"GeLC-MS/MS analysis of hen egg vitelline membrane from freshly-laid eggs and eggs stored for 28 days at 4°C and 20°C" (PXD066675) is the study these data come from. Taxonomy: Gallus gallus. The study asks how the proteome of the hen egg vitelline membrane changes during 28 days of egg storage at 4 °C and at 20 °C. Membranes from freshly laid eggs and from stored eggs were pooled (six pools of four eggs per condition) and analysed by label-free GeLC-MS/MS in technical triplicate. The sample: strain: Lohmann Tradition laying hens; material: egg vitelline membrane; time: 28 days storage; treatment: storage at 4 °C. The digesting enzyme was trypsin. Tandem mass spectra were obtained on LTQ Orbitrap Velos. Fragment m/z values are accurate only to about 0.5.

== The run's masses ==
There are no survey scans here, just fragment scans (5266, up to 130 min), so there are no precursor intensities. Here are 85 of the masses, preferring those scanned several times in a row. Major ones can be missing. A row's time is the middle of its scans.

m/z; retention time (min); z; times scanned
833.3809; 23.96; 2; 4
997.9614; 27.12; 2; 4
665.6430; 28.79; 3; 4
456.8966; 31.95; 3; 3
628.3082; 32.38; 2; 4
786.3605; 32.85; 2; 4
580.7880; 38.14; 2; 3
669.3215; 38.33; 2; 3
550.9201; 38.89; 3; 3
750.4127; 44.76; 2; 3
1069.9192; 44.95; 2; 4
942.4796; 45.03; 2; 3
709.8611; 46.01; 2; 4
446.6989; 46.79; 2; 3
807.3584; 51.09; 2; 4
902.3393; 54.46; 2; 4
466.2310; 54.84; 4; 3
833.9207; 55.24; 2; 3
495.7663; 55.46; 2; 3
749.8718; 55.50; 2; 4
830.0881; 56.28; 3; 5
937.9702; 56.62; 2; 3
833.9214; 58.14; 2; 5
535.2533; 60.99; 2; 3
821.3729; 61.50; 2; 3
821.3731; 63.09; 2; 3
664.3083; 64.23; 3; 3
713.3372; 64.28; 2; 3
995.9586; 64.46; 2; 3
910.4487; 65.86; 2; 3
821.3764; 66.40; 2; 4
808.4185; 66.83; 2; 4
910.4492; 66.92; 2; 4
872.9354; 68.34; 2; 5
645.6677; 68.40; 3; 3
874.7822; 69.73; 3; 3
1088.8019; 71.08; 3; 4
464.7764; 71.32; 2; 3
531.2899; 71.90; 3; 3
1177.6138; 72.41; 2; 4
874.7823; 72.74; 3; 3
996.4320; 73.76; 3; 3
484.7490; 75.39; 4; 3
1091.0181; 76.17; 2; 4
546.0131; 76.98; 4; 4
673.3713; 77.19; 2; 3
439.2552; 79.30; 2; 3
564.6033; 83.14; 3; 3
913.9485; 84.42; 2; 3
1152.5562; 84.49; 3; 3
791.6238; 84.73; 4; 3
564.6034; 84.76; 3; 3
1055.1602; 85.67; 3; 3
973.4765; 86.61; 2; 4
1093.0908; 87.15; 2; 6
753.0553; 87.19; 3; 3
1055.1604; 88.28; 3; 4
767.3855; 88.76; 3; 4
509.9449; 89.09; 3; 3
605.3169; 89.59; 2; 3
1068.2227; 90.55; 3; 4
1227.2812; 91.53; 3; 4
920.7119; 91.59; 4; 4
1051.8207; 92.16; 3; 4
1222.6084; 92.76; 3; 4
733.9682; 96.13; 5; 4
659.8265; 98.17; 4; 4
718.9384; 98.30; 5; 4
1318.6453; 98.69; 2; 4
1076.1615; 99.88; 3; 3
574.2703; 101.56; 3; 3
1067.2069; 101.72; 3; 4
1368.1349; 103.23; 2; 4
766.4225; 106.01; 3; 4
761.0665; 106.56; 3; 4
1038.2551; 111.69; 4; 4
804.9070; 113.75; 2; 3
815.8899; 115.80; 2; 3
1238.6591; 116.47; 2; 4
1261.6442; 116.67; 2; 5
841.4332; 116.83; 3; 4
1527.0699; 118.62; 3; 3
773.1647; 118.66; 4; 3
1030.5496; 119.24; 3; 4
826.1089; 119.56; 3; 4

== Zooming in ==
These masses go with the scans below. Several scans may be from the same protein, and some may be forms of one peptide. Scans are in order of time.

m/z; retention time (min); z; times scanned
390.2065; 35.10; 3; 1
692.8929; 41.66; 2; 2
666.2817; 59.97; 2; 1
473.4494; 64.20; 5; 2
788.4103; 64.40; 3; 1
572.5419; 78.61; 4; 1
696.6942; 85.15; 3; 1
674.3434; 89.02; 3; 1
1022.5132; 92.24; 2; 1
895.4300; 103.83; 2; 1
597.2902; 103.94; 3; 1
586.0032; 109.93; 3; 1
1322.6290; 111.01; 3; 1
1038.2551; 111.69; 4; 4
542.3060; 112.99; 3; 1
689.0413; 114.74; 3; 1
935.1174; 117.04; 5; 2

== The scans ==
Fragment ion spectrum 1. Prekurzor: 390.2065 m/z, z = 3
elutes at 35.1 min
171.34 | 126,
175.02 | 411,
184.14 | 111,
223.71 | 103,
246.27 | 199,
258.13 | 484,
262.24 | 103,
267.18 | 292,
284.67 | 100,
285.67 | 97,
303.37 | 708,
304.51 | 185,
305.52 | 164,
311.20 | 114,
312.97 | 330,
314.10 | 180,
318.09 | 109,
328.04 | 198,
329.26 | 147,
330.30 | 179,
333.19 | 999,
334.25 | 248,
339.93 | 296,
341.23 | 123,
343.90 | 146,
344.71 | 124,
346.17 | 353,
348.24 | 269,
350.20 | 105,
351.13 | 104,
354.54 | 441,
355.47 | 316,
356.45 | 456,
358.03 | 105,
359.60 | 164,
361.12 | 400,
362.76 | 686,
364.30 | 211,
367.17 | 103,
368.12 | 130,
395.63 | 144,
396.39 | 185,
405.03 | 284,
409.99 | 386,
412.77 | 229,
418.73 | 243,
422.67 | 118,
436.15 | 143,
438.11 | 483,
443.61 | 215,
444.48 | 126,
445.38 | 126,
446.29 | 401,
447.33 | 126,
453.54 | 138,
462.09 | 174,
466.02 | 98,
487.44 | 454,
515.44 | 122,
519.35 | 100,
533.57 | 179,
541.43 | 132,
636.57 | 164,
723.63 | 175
Putative IDs:
- DNHVGLSLSAR 99%
Peak labels: y1 = 175.02; b3++ = 184.14; y2 = 246.27; b5++ = 262.24; y5++ = 267.18; y3 = 333.19; b3 = 367.17; b8++ = 418.73; y4 = 446.29; y4 isotope = 447.33

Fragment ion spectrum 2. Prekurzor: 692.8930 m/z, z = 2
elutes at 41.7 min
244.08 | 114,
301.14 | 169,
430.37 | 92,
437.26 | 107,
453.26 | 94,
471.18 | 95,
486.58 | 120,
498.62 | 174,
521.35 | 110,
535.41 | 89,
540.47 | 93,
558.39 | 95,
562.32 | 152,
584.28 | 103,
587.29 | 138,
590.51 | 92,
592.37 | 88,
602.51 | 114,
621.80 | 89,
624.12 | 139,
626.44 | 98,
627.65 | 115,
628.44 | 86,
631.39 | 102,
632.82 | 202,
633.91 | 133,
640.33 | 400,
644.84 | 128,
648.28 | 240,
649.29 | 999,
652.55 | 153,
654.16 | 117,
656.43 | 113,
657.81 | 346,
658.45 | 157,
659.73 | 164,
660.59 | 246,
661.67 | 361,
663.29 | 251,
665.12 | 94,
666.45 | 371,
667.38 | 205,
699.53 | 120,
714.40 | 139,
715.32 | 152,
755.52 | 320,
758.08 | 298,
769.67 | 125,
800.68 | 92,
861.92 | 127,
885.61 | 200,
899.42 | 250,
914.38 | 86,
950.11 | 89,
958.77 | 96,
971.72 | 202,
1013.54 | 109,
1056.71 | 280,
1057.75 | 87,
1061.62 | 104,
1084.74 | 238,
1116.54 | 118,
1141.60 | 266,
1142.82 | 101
Putative IDs:
- IRSEVEISGIGPK 99%
Peak labels: y2 = 244.08; y3 = 301.14; y5-H2O = 453.26; y5 = 471.18; y6 = 558.39; b6 = 714.40; y9 = 899.42; b8 = 914.38; b10 = 1084.74; b11 = 1141.60

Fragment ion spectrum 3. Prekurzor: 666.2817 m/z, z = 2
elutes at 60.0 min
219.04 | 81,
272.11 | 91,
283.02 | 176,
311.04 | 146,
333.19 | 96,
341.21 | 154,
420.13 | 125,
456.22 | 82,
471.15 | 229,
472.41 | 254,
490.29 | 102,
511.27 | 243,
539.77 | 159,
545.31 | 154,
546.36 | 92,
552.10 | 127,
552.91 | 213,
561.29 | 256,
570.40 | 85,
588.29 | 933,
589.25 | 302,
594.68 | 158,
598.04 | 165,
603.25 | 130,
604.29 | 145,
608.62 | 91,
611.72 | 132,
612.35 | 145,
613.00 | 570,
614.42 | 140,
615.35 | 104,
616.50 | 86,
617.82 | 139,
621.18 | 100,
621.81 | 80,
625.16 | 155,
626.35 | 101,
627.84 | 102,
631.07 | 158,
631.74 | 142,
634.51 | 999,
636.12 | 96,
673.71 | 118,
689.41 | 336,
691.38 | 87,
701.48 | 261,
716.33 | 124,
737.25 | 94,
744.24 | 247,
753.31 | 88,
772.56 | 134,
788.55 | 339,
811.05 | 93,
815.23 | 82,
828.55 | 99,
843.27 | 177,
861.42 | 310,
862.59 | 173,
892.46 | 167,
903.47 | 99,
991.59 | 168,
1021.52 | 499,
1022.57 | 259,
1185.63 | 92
Putative IDs:
- M[Oxidation]YC[Carbamidomethyl]C[Carbamidomethyl]LPASWK 99%
Peak labels: a2 = 283.02; b2 = 311.04; y2 = 333.19; y3 = 420.13; b3 = 471.15; y8++ = 511.27; y5 = 588.29; y5 isotope = 589.25; a4 = 603.25; b4-H2O = 613.00; b4 = 631.07; y6 = 701.48; b5 = 744.24; y7 = 861.42; y7 isotope = 862.59; y8 = 1021.52; y8 isotope = 1022.57

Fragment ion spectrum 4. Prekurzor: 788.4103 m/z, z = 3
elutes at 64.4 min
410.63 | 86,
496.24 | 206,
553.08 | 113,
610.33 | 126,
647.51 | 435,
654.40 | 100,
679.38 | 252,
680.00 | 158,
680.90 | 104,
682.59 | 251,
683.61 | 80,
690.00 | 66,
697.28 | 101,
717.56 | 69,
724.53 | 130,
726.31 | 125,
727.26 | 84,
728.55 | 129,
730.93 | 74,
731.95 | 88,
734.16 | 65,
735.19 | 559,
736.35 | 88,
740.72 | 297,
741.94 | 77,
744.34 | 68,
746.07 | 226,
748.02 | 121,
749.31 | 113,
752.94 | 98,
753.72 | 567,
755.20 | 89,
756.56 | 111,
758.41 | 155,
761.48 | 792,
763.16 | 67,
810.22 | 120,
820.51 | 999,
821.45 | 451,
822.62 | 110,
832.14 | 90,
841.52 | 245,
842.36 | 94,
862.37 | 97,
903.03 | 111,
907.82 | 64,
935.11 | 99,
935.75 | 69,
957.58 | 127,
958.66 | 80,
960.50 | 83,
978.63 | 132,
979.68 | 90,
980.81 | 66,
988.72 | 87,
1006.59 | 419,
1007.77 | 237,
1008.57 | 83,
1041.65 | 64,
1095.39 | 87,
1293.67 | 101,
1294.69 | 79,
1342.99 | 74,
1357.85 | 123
Putative IDs:
- ERLPWPQVPGVM[Oxidation]HPLNPSHR 85%
- something else 15%
Peak labels: y4 or b4 = 496.24; y5 = 610.33; a5 = 654.40; y12++ = 679.38; b5 = 682.59; b5 isotope = 683.61; b6-H2O = 761.48; y7 = 820.51; y7 isotope = 821.45; y15++ = 841.52; y8 = 957.58; y8 isotope = 958.66; a8 = 978.63; b8 = 1006.59; b8 isotope = 1007.77; b19++ = 1095.39; y12 = 1357.85

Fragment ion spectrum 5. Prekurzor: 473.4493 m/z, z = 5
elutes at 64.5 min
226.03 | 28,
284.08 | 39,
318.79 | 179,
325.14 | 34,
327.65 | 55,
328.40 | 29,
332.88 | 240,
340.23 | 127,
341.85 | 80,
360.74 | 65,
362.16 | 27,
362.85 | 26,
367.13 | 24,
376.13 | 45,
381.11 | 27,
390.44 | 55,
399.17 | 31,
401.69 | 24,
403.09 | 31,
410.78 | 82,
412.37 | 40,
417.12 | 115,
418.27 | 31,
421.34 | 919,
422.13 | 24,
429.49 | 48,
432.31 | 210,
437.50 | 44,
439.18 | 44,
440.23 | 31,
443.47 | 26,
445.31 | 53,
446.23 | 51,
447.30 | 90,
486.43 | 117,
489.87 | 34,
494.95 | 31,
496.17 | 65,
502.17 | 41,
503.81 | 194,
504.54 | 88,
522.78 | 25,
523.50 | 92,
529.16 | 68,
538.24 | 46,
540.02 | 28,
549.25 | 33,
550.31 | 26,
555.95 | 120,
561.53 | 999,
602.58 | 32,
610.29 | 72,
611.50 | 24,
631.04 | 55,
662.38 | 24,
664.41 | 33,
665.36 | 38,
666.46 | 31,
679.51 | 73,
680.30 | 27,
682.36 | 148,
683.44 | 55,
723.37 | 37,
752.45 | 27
Putative IDs:
- ERLPWPQVPGVM[Oxidation]HPLNPSHR 90%
Peak labels: b5++ = 341.85; y7++ = 410.78; y11+++ = 421.34; y13+++ = 486.43; b8++ = 503.81; y15+++ = 561.53; y5 = 610.29; b5 = 682.36; b5 isotope = 683.44; y6 = 723.37

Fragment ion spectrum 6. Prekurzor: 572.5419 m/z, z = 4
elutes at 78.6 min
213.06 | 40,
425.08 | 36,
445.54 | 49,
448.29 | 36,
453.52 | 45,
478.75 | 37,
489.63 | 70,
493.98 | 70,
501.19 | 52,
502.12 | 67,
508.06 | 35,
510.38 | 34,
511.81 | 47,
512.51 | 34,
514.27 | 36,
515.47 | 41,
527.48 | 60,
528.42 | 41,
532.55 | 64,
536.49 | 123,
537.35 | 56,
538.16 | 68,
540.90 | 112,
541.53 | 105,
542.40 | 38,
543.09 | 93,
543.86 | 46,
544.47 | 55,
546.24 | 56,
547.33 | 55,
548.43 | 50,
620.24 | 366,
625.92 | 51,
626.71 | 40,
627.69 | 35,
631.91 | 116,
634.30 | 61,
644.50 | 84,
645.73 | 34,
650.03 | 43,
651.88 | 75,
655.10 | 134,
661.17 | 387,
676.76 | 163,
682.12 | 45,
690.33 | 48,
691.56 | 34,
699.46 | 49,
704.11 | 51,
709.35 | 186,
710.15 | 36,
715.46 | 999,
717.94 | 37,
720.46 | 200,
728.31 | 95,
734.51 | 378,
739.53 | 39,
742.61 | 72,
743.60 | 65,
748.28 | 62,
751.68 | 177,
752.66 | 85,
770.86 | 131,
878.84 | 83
Putative IDs:
- SGYSHSETSLSAIIYLSTKDK 98%
Peak labels: y9++ = 540.90; y11++ = 620.24; y17+++ = 631.91; b13++ = 661.17; y12++ = 676.76; y19+++ = 715.46; y20+++ = 734.51; b7 = 748.28; y14++ = 770.86; y16++ = 878.84

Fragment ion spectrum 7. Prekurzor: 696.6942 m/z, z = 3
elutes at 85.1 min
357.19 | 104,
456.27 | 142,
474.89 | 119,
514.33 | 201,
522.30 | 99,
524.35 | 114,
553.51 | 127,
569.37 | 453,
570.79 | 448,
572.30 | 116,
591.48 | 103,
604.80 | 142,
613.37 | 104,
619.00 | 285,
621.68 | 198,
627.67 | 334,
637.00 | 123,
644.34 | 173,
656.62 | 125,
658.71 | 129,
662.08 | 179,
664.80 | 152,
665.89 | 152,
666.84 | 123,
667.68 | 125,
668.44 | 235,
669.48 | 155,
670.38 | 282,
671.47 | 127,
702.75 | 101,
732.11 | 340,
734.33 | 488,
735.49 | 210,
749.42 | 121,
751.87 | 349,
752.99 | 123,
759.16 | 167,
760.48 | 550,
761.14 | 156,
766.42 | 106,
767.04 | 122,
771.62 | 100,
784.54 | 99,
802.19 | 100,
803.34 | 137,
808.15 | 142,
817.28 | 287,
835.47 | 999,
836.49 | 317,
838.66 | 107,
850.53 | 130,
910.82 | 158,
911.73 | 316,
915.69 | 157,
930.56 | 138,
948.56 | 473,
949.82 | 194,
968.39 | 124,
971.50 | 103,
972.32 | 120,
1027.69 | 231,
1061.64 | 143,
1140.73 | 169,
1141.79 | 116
Putative IDs:
- DKIVISQNELLTDDDELK 99%
Peak labels: b3 = 357.19; b4 = 456.27; b9++ = 514.33; b5 = 569.37; b10++ = 570.79; b11++ = 627.67; b6 = 656.62; y6 = 734.33; y13++ = 760.48; b7 = 784.54; y14++ = 817.28; y7 = 835.47; y7 isotope = 836.49; b15++ = 850.53; y8-H2O = 930.56; y8 = 948.56; b17++ = 971.50; b9 = 1027.69; y9 = 1061.64; b10 = 1140.73; b10 isotope = 1141.79

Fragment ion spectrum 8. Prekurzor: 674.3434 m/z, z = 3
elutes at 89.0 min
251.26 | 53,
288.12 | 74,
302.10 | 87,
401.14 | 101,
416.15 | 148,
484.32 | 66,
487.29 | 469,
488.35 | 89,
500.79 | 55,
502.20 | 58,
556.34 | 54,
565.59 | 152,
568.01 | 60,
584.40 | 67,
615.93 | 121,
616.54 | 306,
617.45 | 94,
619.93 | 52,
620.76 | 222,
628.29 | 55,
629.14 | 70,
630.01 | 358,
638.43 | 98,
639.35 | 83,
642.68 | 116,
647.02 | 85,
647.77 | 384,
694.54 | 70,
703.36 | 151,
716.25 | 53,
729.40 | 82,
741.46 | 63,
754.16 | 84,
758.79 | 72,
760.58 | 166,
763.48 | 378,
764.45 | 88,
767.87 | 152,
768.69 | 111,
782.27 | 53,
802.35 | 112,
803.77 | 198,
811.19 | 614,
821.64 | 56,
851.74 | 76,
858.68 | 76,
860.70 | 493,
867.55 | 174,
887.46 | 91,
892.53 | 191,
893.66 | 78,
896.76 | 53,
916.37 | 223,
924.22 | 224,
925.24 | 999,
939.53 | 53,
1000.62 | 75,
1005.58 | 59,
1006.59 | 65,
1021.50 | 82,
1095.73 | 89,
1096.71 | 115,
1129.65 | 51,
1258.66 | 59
Putative IDs:
- TAEVTKEQLEEFEAQLR 99%
Peak labels: y2 = 288.12; b3 = 302.10; b4 = 401.14; y3 = 416.15; b5-H2O = 484.32; y4 = 487.29; y4 isotope = 488.35; b9++ = 500.79; b5 = 502.20; b10-H2O++ = 556.34; b10++ = 565.59; y5 = 616.54; y5 isotope = 617.45; b11-H2O++ = 620.76; b11++ = 630.01; b12++ = 703.36; b7-H2O = 741.46; b13-H2O++ = 758.79; y12++ = 760.58; y6 = 763.48; y6 isotope = 764.45; b13++ = 767.87; b14++ = 803.77; y13++ = 811.19; y14++ = 860.70; b15++ = 867.55; b8 = 887.46; y7 = 892.53; y7 isotope = 893.66; b16++ = 924.22; y15++ = 925.24; b9 = 1000.62; y8 = 1021.50; b10 = 1129.65; b11 = 1258.66

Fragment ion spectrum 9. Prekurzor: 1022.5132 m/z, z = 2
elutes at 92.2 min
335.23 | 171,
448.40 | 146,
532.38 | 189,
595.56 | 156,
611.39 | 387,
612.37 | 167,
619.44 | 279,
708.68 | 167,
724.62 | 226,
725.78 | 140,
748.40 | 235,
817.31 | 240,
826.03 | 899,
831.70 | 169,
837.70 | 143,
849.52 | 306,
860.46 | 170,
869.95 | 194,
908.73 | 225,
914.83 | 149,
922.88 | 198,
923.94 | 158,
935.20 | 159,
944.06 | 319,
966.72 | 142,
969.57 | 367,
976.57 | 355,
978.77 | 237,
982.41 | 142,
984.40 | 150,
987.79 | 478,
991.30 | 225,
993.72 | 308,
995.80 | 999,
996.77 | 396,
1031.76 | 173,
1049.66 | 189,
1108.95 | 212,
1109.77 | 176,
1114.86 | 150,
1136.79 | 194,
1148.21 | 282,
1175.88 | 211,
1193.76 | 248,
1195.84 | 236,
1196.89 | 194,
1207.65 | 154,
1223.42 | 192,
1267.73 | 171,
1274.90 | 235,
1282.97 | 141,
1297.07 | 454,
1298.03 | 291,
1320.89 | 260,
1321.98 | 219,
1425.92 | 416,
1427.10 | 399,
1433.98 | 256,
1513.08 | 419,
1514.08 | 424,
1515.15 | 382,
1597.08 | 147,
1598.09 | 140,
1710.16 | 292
Putative IDs:
- SGYSHSETSLSAIIYLSTK 99%
Peak labels: y3 = 335.23; y4 = 448.40; b5 = 532.38; y5 = 611.39; y5 isotope = 612.37; b6 = 619.44; y6 = 724.62; y6 isotope = 725.78; b7 = 748.40; b8-H2O = 831.70; y7 = 837.70; b8 = 849.52; y8 = 908.73; y9-NH3 = 978.77; y9 = 995.80; y9 isotope = 996.77; b10-H2O = 1031.76; b10 = 1049.66; y10 = 1108.95; y10 isotope = 1109.77; b11 = 1136.79; y11 = 1195.84; y11 isotope = 1196.89; b12 = 1207.65; y12 = 1297.07; y12 isotope = 1298.03; b13 = 1320.89; b13 isotope = 1321.98; y13 = 1425.92; y13 isotope = 1427.10; b14 = 1433.98; y14 = 1513.08; y14 isotope = 1514.08; b15 = 1597.08; b15 isotope = 1598.09; b16 = 1710.16

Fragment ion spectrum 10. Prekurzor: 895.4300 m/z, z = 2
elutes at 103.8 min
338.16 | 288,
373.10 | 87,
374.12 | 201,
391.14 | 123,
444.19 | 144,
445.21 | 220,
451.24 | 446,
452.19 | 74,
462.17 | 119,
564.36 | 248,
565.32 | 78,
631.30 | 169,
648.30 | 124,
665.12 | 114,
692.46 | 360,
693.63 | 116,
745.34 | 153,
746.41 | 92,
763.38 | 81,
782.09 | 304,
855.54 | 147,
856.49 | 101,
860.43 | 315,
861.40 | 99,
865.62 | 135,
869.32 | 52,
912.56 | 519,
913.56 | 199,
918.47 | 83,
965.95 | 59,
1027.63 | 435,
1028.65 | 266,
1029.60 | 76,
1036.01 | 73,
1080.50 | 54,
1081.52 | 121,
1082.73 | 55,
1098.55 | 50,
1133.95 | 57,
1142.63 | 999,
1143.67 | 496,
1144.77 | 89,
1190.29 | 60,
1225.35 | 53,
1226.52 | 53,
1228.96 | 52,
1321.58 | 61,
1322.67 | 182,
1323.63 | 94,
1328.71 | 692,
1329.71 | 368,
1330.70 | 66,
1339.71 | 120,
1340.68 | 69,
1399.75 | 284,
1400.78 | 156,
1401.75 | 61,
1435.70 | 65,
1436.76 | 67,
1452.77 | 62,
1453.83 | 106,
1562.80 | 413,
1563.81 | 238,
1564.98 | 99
Putative IDs:
- QVYAWDDGYQIIYR 99%
Peak labels: y2 = 338.16; b3-NH3 = 374.12; b3 = 391.14; b4-H2O = 444.19; b4-NH3 = 445.21; y3 = 451.24; y3 isotope = 452.19; b4 = 462.17; y4 = 564.36; y4 isotope = 565.32; b5-NH3 = 631.30; b5 = 648.30; y10++ = 665.12; y5 = 692.46; y5 isotope = 693.63; b6-H2O = 745.34; b6 = 763.38; y12++ = 782.09; y6 = 855.54; y6 isotope = 856.49; b7-H2O = 860.43; y7 = 912.56; y7 isotope = 913.56; b8-NH3 = 918.47; y8 = 1027.63; y8 isotope = 1028.65; b9-H2O = 1080.50; b9-NH3 = 1081.52; b9 = 1098.55; y9 = 1142.63; y9 isotope = 1143.67; b11-H2O = 1321.58; b11-NH3 = 1322.67; b11-NH3 isotope = 1323.63; y10 = 1328.71; y10 isotope = 1329.71; b11 = 1339.71; b11 isotope = 1340.68; y11 = 1399.75; y11 isotope = 1400.78; b12-NH3 = 1435.70; b12-NH3 isotope = 1436.76; b12 = 1452.77; y12 = 1562.80; y12 isotope = 1563.81

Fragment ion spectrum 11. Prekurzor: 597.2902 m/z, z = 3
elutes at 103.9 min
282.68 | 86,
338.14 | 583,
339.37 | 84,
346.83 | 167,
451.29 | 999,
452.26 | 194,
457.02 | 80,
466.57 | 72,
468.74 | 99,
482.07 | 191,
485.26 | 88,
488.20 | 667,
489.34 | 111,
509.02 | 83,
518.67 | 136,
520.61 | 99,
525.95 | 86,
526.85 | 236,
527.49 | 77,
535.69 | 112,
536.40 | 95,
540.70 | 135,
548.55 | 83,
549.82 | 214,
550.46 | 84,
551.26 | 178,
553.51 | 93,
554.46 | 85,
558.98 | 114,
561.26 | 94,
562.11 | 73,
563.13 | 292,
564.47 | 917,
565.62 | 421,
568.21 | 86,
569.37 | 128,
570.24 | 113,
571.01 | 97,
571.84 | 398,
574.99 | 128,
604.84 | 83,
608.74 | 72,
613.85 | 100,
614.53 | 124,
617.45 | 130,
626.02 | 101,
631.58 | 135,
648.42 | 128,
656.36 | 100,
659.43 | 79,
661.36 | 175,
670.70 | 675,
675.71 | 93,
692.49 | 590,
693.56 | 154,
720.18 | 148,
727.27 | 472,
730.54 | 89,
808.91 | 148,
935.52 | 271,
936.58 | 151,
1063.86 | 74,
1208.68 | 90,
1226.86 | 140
The same neutral mass as scan 10, at another charge and at about the same time. The peaks in common include scan 10's b5, y2, y3, y4 and y5.
Putative IDs:
- QVYAWDDGYQIIYR 99%
Peak labels: y2 = 338.14; y5++ = 346.83; y3 = 451.29; y3 isotope = 452.26; y7++ = 457.02; b9++ = 549.82; y4 = 564.47; y4 isotope = 565.62; y9++ = 571.84; b10++ = 613.85; b5 = 648.42; b11++ = 670.70; y5 = 692.49; y5 isotope = 693.56; b12++ = 727.27; b8 = 935.52; b8 isotope = 936.58

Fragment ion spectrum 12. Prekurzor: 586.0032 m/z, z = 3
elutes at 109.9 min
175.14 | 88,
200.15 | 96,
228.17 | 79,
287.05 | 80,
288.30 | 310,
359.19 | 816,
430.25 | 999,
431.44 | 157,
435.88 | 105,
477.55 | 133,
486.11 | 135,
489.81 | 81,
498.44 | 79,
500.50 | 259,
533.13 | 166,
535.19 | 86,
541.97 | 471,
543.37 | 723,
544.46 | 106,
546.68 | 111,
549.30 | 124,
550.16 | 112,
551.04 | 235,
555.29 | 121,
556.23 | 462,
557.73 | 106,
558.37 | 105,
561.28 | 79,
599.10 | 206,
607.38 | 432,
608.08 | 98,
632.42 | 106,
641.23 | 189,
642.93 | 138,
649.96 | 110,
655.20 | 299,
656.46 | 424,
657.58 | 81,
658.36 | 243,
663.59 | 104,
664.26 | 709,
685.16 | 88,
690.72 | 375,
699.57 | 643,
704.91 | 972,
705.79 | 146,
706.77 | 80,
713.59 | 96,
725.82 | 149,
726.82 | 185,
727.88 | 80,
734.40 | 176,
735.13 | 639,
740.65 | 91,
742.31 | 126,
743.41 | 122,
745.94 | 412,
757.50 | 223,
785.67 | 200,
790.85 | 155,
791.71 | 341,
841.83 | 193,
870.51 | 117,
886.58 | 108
Putative IDs:
- KQENSAVITELLAALR 99%
Peak labels: y1 = 175.14; y2 = 288.30; y3 = 359.19; y4 = 430.25; y4 isotope = 431.44; b8++ = 435.88; y5 = 543.37; y5 isotope = 544.46; b10++ = 551.04; b11++ = 607.38; y6 = 656.46; y6 isotope = 657.58; b6 = 658.36; b12++ = 664.26; b13++ = 699.57; b14++ = 735.13; b7 = 757.50; y7 = 785.67; b15++ = 791.71; b8 = 870.51; y8 = 886.58

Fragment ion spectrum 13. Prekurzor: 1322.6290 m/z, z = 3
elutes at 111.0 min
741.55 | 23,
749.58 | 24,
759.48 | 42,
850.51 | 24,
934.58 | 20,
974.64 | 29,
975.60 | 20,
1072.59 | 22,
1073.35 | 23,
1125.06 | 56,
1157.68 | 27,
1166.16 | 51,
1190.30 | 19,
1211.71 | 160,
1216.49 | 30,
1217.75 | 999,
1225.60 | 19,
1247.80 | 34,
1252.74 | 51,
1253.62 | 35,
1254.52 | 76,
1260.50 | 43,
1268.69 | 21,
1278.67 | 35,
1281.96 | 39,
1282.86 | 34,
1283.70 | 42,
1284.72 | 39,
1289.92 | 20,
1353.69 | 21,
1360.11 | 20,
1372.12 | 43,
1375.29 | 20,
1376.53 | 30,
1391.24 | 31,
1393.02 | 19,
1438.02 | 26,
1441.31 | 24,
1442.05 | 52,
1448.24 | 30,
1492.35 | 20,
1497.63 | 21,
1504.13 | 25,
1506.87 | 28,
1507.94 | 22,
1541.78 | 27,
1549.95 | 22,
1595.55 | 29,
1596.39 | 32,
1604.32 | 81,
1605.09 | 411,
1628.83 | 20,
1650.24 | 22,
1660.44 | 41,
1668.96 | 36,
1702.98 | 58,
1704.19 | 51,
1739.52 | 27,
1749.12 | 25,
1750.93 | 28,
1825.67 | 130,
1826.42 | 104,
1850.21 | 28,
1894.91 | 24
Putative IDs:
- STQPGC[Carbamidomethyl]QPTQTTDAFVLFHFPVTQC[Carbamidomethyl]GTTVQVIEDR 90%
Peak labels: y32-H2O+++ or y32-NH3+++ = 1211.71; y25++ = 1441.31; y13 = 1506.87; y13 isotope = 1507.94; b29++ or y28++ = 1604.32; y15 = 1702.98; y32++ = 1825.67; y16 = 1850.21

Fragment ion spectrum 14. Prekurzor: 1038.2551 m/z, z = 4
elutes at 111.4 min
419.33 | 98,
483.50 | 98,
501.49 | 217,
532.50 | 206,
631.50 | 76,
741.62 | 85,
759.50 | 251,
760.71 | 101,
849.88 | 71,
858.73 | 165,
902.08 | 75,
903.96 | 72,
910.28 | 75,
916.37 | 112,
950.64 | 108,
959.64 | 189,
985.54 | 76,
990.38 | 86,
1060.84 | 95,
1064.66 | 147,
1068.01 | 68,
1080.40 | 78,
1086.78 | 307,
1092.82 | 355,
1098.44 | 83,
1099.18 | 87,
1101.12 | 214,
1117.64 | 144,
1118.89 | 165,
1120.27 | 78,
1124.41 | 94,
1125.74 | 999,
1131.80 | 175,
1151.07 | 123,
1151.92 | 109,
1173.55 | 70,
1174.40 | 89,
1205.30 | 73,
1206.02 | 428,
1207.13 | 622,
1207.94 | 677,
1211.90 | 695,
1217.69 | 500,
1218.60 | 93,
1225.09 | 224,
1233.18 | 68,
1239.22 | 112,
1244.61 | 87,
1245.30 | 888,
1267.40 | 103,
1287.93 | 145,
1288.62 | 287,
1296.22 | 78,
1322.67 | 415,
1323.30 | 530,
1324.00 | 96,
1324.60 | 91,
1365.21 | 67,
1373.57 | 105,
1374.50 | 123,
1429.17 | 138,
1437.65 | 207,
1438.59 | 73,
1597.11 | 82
Putative IDs:
- LASTQPGC[Carbamidomethyl]QPTQTTDAFVLFHFPVTQC[Carbamidomethyl]GTTVQVIEDR 90%
Peak labels: y3 = 419.33; b5-H2O = 483.50; b5 = 501.49; y4 = 532.50; y5 = 631.50; y6-H2O = 741.62; y6 = 759.50; y7 = 858.73; y8 = 959.64; y9 = 1060.84; y18++ = 1068.01; y10 = 1117.64; y19++ = 1124.41; b21++ = 1151.07; y20++ = 1173.55; y32+++ = 1217.69; b24++ = 1322.67; b25++ = 1373.57; b26++ = 1437.65

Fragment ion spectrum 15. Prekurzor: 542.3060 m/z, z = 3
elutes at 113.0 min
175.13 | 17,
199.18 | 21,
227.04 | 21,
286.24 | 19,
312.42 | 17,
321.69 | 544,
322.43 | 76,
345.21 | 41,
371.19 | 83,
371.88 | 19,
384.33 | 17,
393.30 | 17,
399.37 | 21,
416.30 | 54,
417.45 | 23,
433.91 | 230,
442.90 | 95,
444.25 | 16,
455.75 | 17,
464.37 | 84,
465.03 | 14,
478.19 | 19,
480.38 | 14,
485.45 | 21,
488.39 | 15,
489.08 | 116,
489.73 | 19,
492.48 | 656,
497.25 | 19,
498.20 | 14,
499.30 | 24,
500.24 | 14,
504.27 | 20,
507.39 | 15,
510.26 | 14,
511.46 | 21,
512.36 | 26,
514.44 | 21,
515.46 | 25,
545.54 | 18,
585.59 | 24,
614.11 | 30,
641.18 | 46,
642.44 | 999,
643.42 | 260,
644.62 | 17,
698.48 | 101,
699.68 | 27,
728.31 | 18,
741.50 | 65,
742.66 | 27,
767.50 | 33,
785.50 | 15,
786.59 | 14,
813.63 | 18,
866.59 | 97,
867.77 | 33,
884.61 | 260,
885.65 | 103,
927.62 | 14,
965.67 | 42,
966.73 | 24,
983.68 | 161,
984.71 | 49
Putative IDs:
- VADLWLSVVPEAGLR 99%
Peak labels: y6++ = 321.69; y3 = 345.21; y7++ = 371.19; y4 = 416.30; b8-H2O++ = 433.91; b8++ = 442.90; y9++ = 464.37; b9++ = 492.48; y11++ = 614.11; y6 = 642.44; y6 isotope = 643.42; b6 = 698.48; b6 isotope = 699.68; y7 = 741.50; y7 isotope = 742.66; b7-H2O = 767.50; b7 = 785.50; b8-H2O = 866.59; b8-H2O isotope = 867.77; b8 = 884.61; b8 isotope = 885.65; y9 = 927.62; b9-H2O = 965.67; b9-H2O isotope = 966.73; b9 = 983.68; b9 isotope = 984.71

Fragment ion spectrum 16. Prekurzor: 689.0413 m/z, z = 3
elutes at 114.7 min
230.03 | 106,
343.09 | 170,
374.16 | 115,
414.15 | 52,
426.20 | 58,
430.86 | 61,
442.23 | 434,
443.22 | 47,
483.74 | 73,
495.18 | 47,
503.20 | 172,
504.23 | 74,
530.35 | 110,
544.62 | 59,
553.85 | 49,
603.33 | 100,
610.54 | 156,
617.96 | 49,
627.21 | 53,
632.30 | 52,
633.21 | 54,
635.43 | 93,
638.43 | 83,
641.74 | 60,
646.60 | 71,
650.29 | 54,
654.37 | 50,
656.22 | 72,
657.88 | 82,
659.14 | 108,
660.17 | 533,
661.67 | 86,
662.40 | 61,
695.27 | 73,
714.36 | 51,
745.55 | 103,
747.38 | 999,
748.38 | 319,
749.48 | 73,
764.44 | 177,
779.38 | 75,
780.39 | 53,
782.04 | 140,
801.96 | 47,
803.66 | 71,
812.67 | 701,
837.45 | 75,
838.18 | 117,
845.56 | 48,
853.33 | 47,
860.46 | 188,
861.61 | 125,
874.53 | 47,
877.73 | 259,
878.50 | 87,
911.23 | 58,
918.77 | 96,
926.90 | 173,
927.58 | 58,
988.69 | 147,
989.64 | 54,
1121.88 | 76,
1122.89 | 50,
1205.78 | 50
Putative IDs:
- TQLVPVGPATLQLPFPSHY 99%
Peak labels: b2 = 230.03; b3 = 343.09; y6++ = 374.16; y7++ = 430.86; b4 = 442.23; b4 isotope = 443.22; y4 = 503.20; y4 isotope = 504.23; b11-H2O++ = 530.35; b12++ = 603.33; y5-H2O = 632.30; b6 = 638.43; y5 = 650.29; b13++ = 660.17; b7 = 695.27; y13++ = 714.36; y6 = 747.38; y6 isotope = 748.38; b15++ = 782.04; y15++ = 812.67; b9-H2O = 845.56; y7 = 860.46; y7 isotope = 861.61; y17++ = 918.77; y8 = 988.69; y8 isotope = 989.64; b12 = 1205.78

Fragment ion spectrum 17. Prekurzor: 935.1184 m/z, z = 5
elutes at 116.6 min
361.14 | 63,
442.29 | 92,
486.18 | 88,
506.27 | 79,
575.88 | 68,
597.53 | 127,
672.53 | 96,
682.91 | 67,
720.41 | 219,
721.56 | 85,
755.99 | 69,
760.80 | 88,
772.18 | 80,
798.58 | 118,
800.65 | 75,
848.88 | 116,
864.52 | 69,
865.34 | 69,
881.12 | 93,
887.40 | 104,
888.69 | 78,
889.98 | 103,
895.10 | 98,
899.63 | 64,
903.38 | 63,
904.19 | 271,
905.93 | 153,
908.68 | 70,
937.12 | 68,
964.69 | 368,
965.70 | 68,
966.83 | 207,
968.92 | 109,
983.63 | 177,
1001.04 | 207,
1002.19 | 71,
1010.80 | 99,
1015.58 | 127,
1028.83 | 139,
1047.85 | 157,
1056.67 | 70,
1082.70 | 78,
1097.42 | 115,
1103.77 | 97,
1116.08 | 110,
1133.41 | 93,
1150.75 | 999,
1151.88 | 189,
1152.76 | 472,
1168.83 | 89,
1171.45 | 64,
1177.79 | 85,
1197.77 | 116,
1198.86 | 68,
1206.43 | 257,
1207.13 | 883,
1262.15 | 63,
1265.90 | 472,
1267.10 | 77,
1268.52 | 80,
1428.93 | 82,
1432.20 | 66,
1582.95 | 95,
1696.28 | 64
Putative IDs: unknown

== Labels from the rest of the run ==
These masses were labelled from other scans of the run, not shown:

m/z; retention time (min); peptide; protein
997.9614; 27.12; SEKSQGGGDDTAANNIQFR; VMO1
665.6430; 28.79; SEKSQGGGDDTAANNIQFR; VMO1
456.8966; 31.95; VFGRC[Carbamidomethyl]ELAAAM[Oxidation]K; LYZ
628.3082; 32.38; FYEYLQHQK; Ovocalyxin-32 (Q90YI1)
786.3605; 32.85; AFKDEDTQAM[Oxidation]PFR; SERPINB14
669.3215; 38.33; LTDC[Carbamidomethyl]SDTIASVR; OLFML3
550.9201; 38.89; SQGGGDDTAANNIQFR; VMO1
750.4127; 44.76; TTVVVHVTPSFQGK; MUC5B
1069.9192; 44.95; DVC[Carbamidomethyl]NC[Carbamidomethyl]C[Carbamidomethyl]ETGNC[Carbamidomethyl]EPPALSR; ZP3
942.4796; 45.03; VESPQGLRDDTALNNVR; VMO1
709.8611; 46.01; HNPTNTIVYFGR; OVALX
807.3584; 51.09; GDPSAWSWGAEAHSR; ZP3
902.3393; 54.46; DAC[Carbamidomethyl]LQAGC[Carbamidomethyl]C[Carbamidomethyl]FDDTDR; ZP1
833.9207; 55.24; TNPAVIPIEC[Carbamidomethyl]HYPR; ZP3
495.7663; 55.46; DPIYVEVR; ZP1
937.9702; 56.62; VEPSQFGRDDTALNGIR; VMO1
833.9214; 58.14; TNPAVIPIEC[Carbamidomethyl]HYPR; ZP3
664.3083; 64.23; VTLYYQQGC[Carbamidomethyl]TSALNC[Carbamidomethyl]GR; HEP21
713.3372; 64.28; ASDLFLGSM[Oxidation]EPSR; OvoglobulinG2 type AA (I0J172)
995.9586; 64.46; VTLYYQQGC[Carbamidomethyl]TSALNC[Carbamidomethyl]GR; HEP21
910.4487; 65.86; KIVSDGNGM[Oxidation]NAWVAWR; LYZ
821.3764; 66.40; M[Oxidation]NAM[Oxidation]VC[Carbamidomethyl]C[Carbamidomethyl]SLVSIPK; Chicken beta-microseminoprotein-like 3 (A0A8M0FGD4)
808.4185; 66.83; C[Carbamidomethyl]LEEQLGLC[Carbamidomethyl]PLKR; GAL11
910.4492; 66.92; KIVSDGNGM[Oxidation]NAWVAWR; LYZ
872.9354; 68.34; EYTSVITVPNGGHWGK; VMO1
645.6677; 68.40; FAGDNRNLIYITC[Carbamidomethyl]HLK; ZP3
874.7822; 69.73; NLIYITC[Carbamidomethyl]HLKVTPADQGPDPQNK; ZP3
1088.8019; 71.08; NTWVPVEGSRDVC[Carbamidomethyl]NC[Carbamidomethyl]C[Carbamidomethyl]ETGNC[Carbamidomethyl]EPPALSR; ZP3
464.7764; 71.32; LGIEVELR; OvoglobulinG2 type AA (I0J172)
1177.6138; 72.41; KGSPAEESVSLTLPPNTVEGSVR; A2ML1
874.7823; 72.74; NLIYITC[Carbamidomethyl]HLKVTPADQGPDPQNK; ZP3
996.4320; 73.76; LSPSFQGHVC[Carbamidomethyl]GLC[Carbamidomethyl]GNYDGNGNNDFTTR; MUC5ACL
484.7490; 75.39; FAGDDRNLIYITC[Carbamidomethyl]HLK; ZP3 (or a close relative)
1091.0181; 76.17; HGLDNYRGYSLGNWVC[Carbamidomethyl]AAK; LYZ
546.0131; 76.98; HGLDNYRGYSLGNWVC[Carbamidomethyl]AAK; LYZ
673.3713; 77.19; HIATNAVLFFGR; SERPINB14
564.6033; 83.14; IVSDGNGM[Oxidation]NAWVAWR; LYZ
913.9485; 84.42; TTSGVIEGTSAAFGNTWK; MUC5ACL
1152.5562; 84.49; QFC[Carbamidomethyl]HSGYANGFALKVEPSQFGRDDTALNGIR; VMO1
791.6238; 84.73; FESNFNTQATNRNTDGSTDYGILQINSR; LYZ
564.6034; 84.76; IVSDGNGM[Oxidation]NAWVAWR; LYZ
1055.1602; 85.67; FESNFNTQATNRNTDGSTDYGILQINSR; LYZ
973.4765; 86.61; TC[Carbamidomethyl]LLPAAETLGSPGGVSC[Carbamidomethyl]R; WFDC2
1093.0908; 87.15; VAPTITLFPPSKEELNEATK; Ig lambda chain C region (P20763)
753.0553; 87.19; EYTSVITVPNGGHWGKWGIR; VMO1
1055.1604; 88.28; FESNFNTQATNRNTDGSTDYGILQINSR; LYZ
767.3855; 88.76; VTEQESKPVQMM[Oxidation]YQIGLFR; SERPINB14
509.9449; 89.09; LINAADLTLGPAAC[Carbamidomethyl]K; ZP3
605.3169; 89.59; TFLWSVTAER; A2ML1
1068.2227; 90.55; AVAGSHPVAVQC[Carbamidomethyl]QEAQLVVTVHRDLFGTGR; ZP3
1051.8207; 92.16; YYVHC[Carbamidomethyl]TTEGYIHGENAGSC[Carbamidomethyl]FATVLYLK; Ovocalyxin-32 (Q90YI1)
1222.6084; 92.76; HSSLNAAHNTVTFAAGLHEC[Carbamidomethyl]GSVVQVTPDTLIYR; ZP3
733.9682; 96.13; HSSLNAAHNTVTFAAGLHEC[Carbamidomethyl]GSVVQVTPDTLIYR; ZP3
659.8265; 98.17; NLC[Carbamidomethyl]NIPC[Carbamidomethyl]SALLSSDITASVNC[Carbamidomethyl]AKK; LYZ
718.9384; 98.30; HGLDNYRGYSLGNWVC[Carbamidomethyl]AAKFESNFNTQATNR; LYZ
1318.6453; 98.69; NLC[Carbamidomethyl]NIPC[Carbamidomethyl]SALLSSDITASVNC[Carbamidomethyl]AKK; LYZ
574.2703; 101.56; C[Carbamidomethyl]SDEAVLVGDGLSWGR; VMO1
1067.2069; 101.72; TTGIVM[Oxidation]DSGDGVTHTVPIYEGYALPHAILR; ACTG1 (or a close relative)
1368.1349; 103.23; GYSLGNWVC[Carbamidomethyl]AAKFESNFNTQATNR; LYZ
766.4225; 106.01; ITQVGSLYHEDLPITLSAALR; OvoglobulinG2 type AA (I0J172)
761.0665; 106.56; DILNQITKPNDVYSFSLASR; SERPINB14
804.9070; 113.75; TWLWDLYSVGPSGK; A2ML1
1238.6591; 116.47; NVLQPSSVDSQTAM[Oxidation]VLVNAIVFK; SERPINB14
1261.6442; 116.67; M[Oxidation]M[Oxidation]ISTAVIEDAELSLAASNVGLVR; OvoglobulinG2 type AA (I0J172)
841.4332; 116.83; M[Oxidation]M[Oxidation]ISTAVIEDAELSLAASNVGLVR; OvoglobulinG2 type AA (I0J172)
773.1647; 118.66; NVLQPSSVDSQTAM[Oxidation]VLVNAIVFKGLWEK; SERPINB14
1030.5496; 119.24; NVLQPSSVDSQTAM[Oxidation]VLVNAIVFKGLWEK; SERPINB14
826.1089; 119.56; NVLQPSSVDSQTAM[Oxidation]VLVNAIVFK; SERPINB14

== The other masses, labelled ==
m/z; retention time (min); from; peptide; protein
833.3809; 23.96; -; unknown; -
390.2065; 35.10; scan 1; DNHVGLSLSAR; ORM1
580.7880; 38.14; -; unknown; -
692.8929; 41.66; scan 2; IRSEVEISGIGPK; VTG1
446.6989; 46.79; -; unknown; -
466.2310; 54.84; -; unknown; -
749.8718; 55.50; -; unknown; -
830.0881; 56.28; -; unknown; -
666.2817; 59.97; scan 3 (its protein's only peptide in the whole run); M[Oxidation]YC[Carbamidomethyl]C[Carbamidomethyl]LPASWK; OvoDA1-2 (rests on one peptide)
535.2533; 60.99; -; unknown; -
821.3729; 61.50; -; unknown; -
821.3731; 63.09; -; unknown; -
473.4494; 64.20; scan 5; ERLPWPQVPGVM[Oxidation]HPLNPSHR; a variant or close relative of Ovocalyxin-32 (Q90YI1)
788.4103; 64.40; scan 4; ERLPWPQVPGVM[Oxidation]HPLNPSHR; a variant or close relative of Ovocalyxin-32 (Q90YI1)
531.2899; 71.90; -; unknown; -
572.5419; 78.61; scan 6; SGYSHSETSLSAIIYLSTKDK; MUC6
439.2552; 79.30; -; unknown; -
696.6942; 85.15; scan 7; DKIVISQNELLTDDDELK; MUC6
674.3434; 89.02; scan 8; TAEVTKEQLEEFEAQLR; ORM1
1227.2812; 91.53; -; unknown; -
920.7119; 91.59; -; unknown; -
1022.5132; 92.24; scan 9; SGYSHSETSLSAIIYLSTK; MUC6
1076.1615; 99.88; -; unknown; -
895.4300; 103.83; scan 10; QVYAWDDGYQIIYR; OLFML3
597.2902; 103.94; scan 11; QVYAWDDGYQIIYR; OLFML3
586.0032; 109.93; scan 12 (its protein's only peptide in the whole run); KQENSAVITELLAALR; TNFRSF6B (rests on one peptide)
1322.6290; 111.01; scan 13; STQPGC[Carbamidomethyl]QPTQTTDAFVLFHFPVTQC[Carbamidomethyl]GTTVQVIEDR; ZP1
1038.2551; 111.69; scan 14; LASTQPGC[Carbamidomethyl]QPTQTTDAFVLFHFPVTQC[Carbamidomethyl]GTTVQVIEDR; ZP1
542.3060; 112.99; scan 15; VADLWLSVVPEAGLR; a variant or close relative of OvoglobulinG2 type AA (I0J172)
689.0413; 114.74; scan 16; TQLVPVGPATLQLPFPSHY; ZP1
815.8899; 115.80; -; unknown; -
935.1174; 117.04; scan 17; unknown; -
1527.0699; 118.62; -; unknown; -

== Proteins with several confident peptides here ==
- Scans 1 and 8: 2 peptides of Orosomucoid 1 (ovoglycoprotein) (ORM1, A0A8V1AH71). These scans cover residues 138-165 of its 265 residues.
- Scans 6, 7 and 9: 3 peptides of Mucin-6 (MUC6, F1NBL0). These scans cover residues 397-433 of its 1185 residues.
- Scans 13, 14 and 16: 3 peptides of Zona pellucida glycoprotein 1 (ZP1, A0A8V0Z7G6). These scans cover residues 718-754 and 898-916 of its 1100 residues.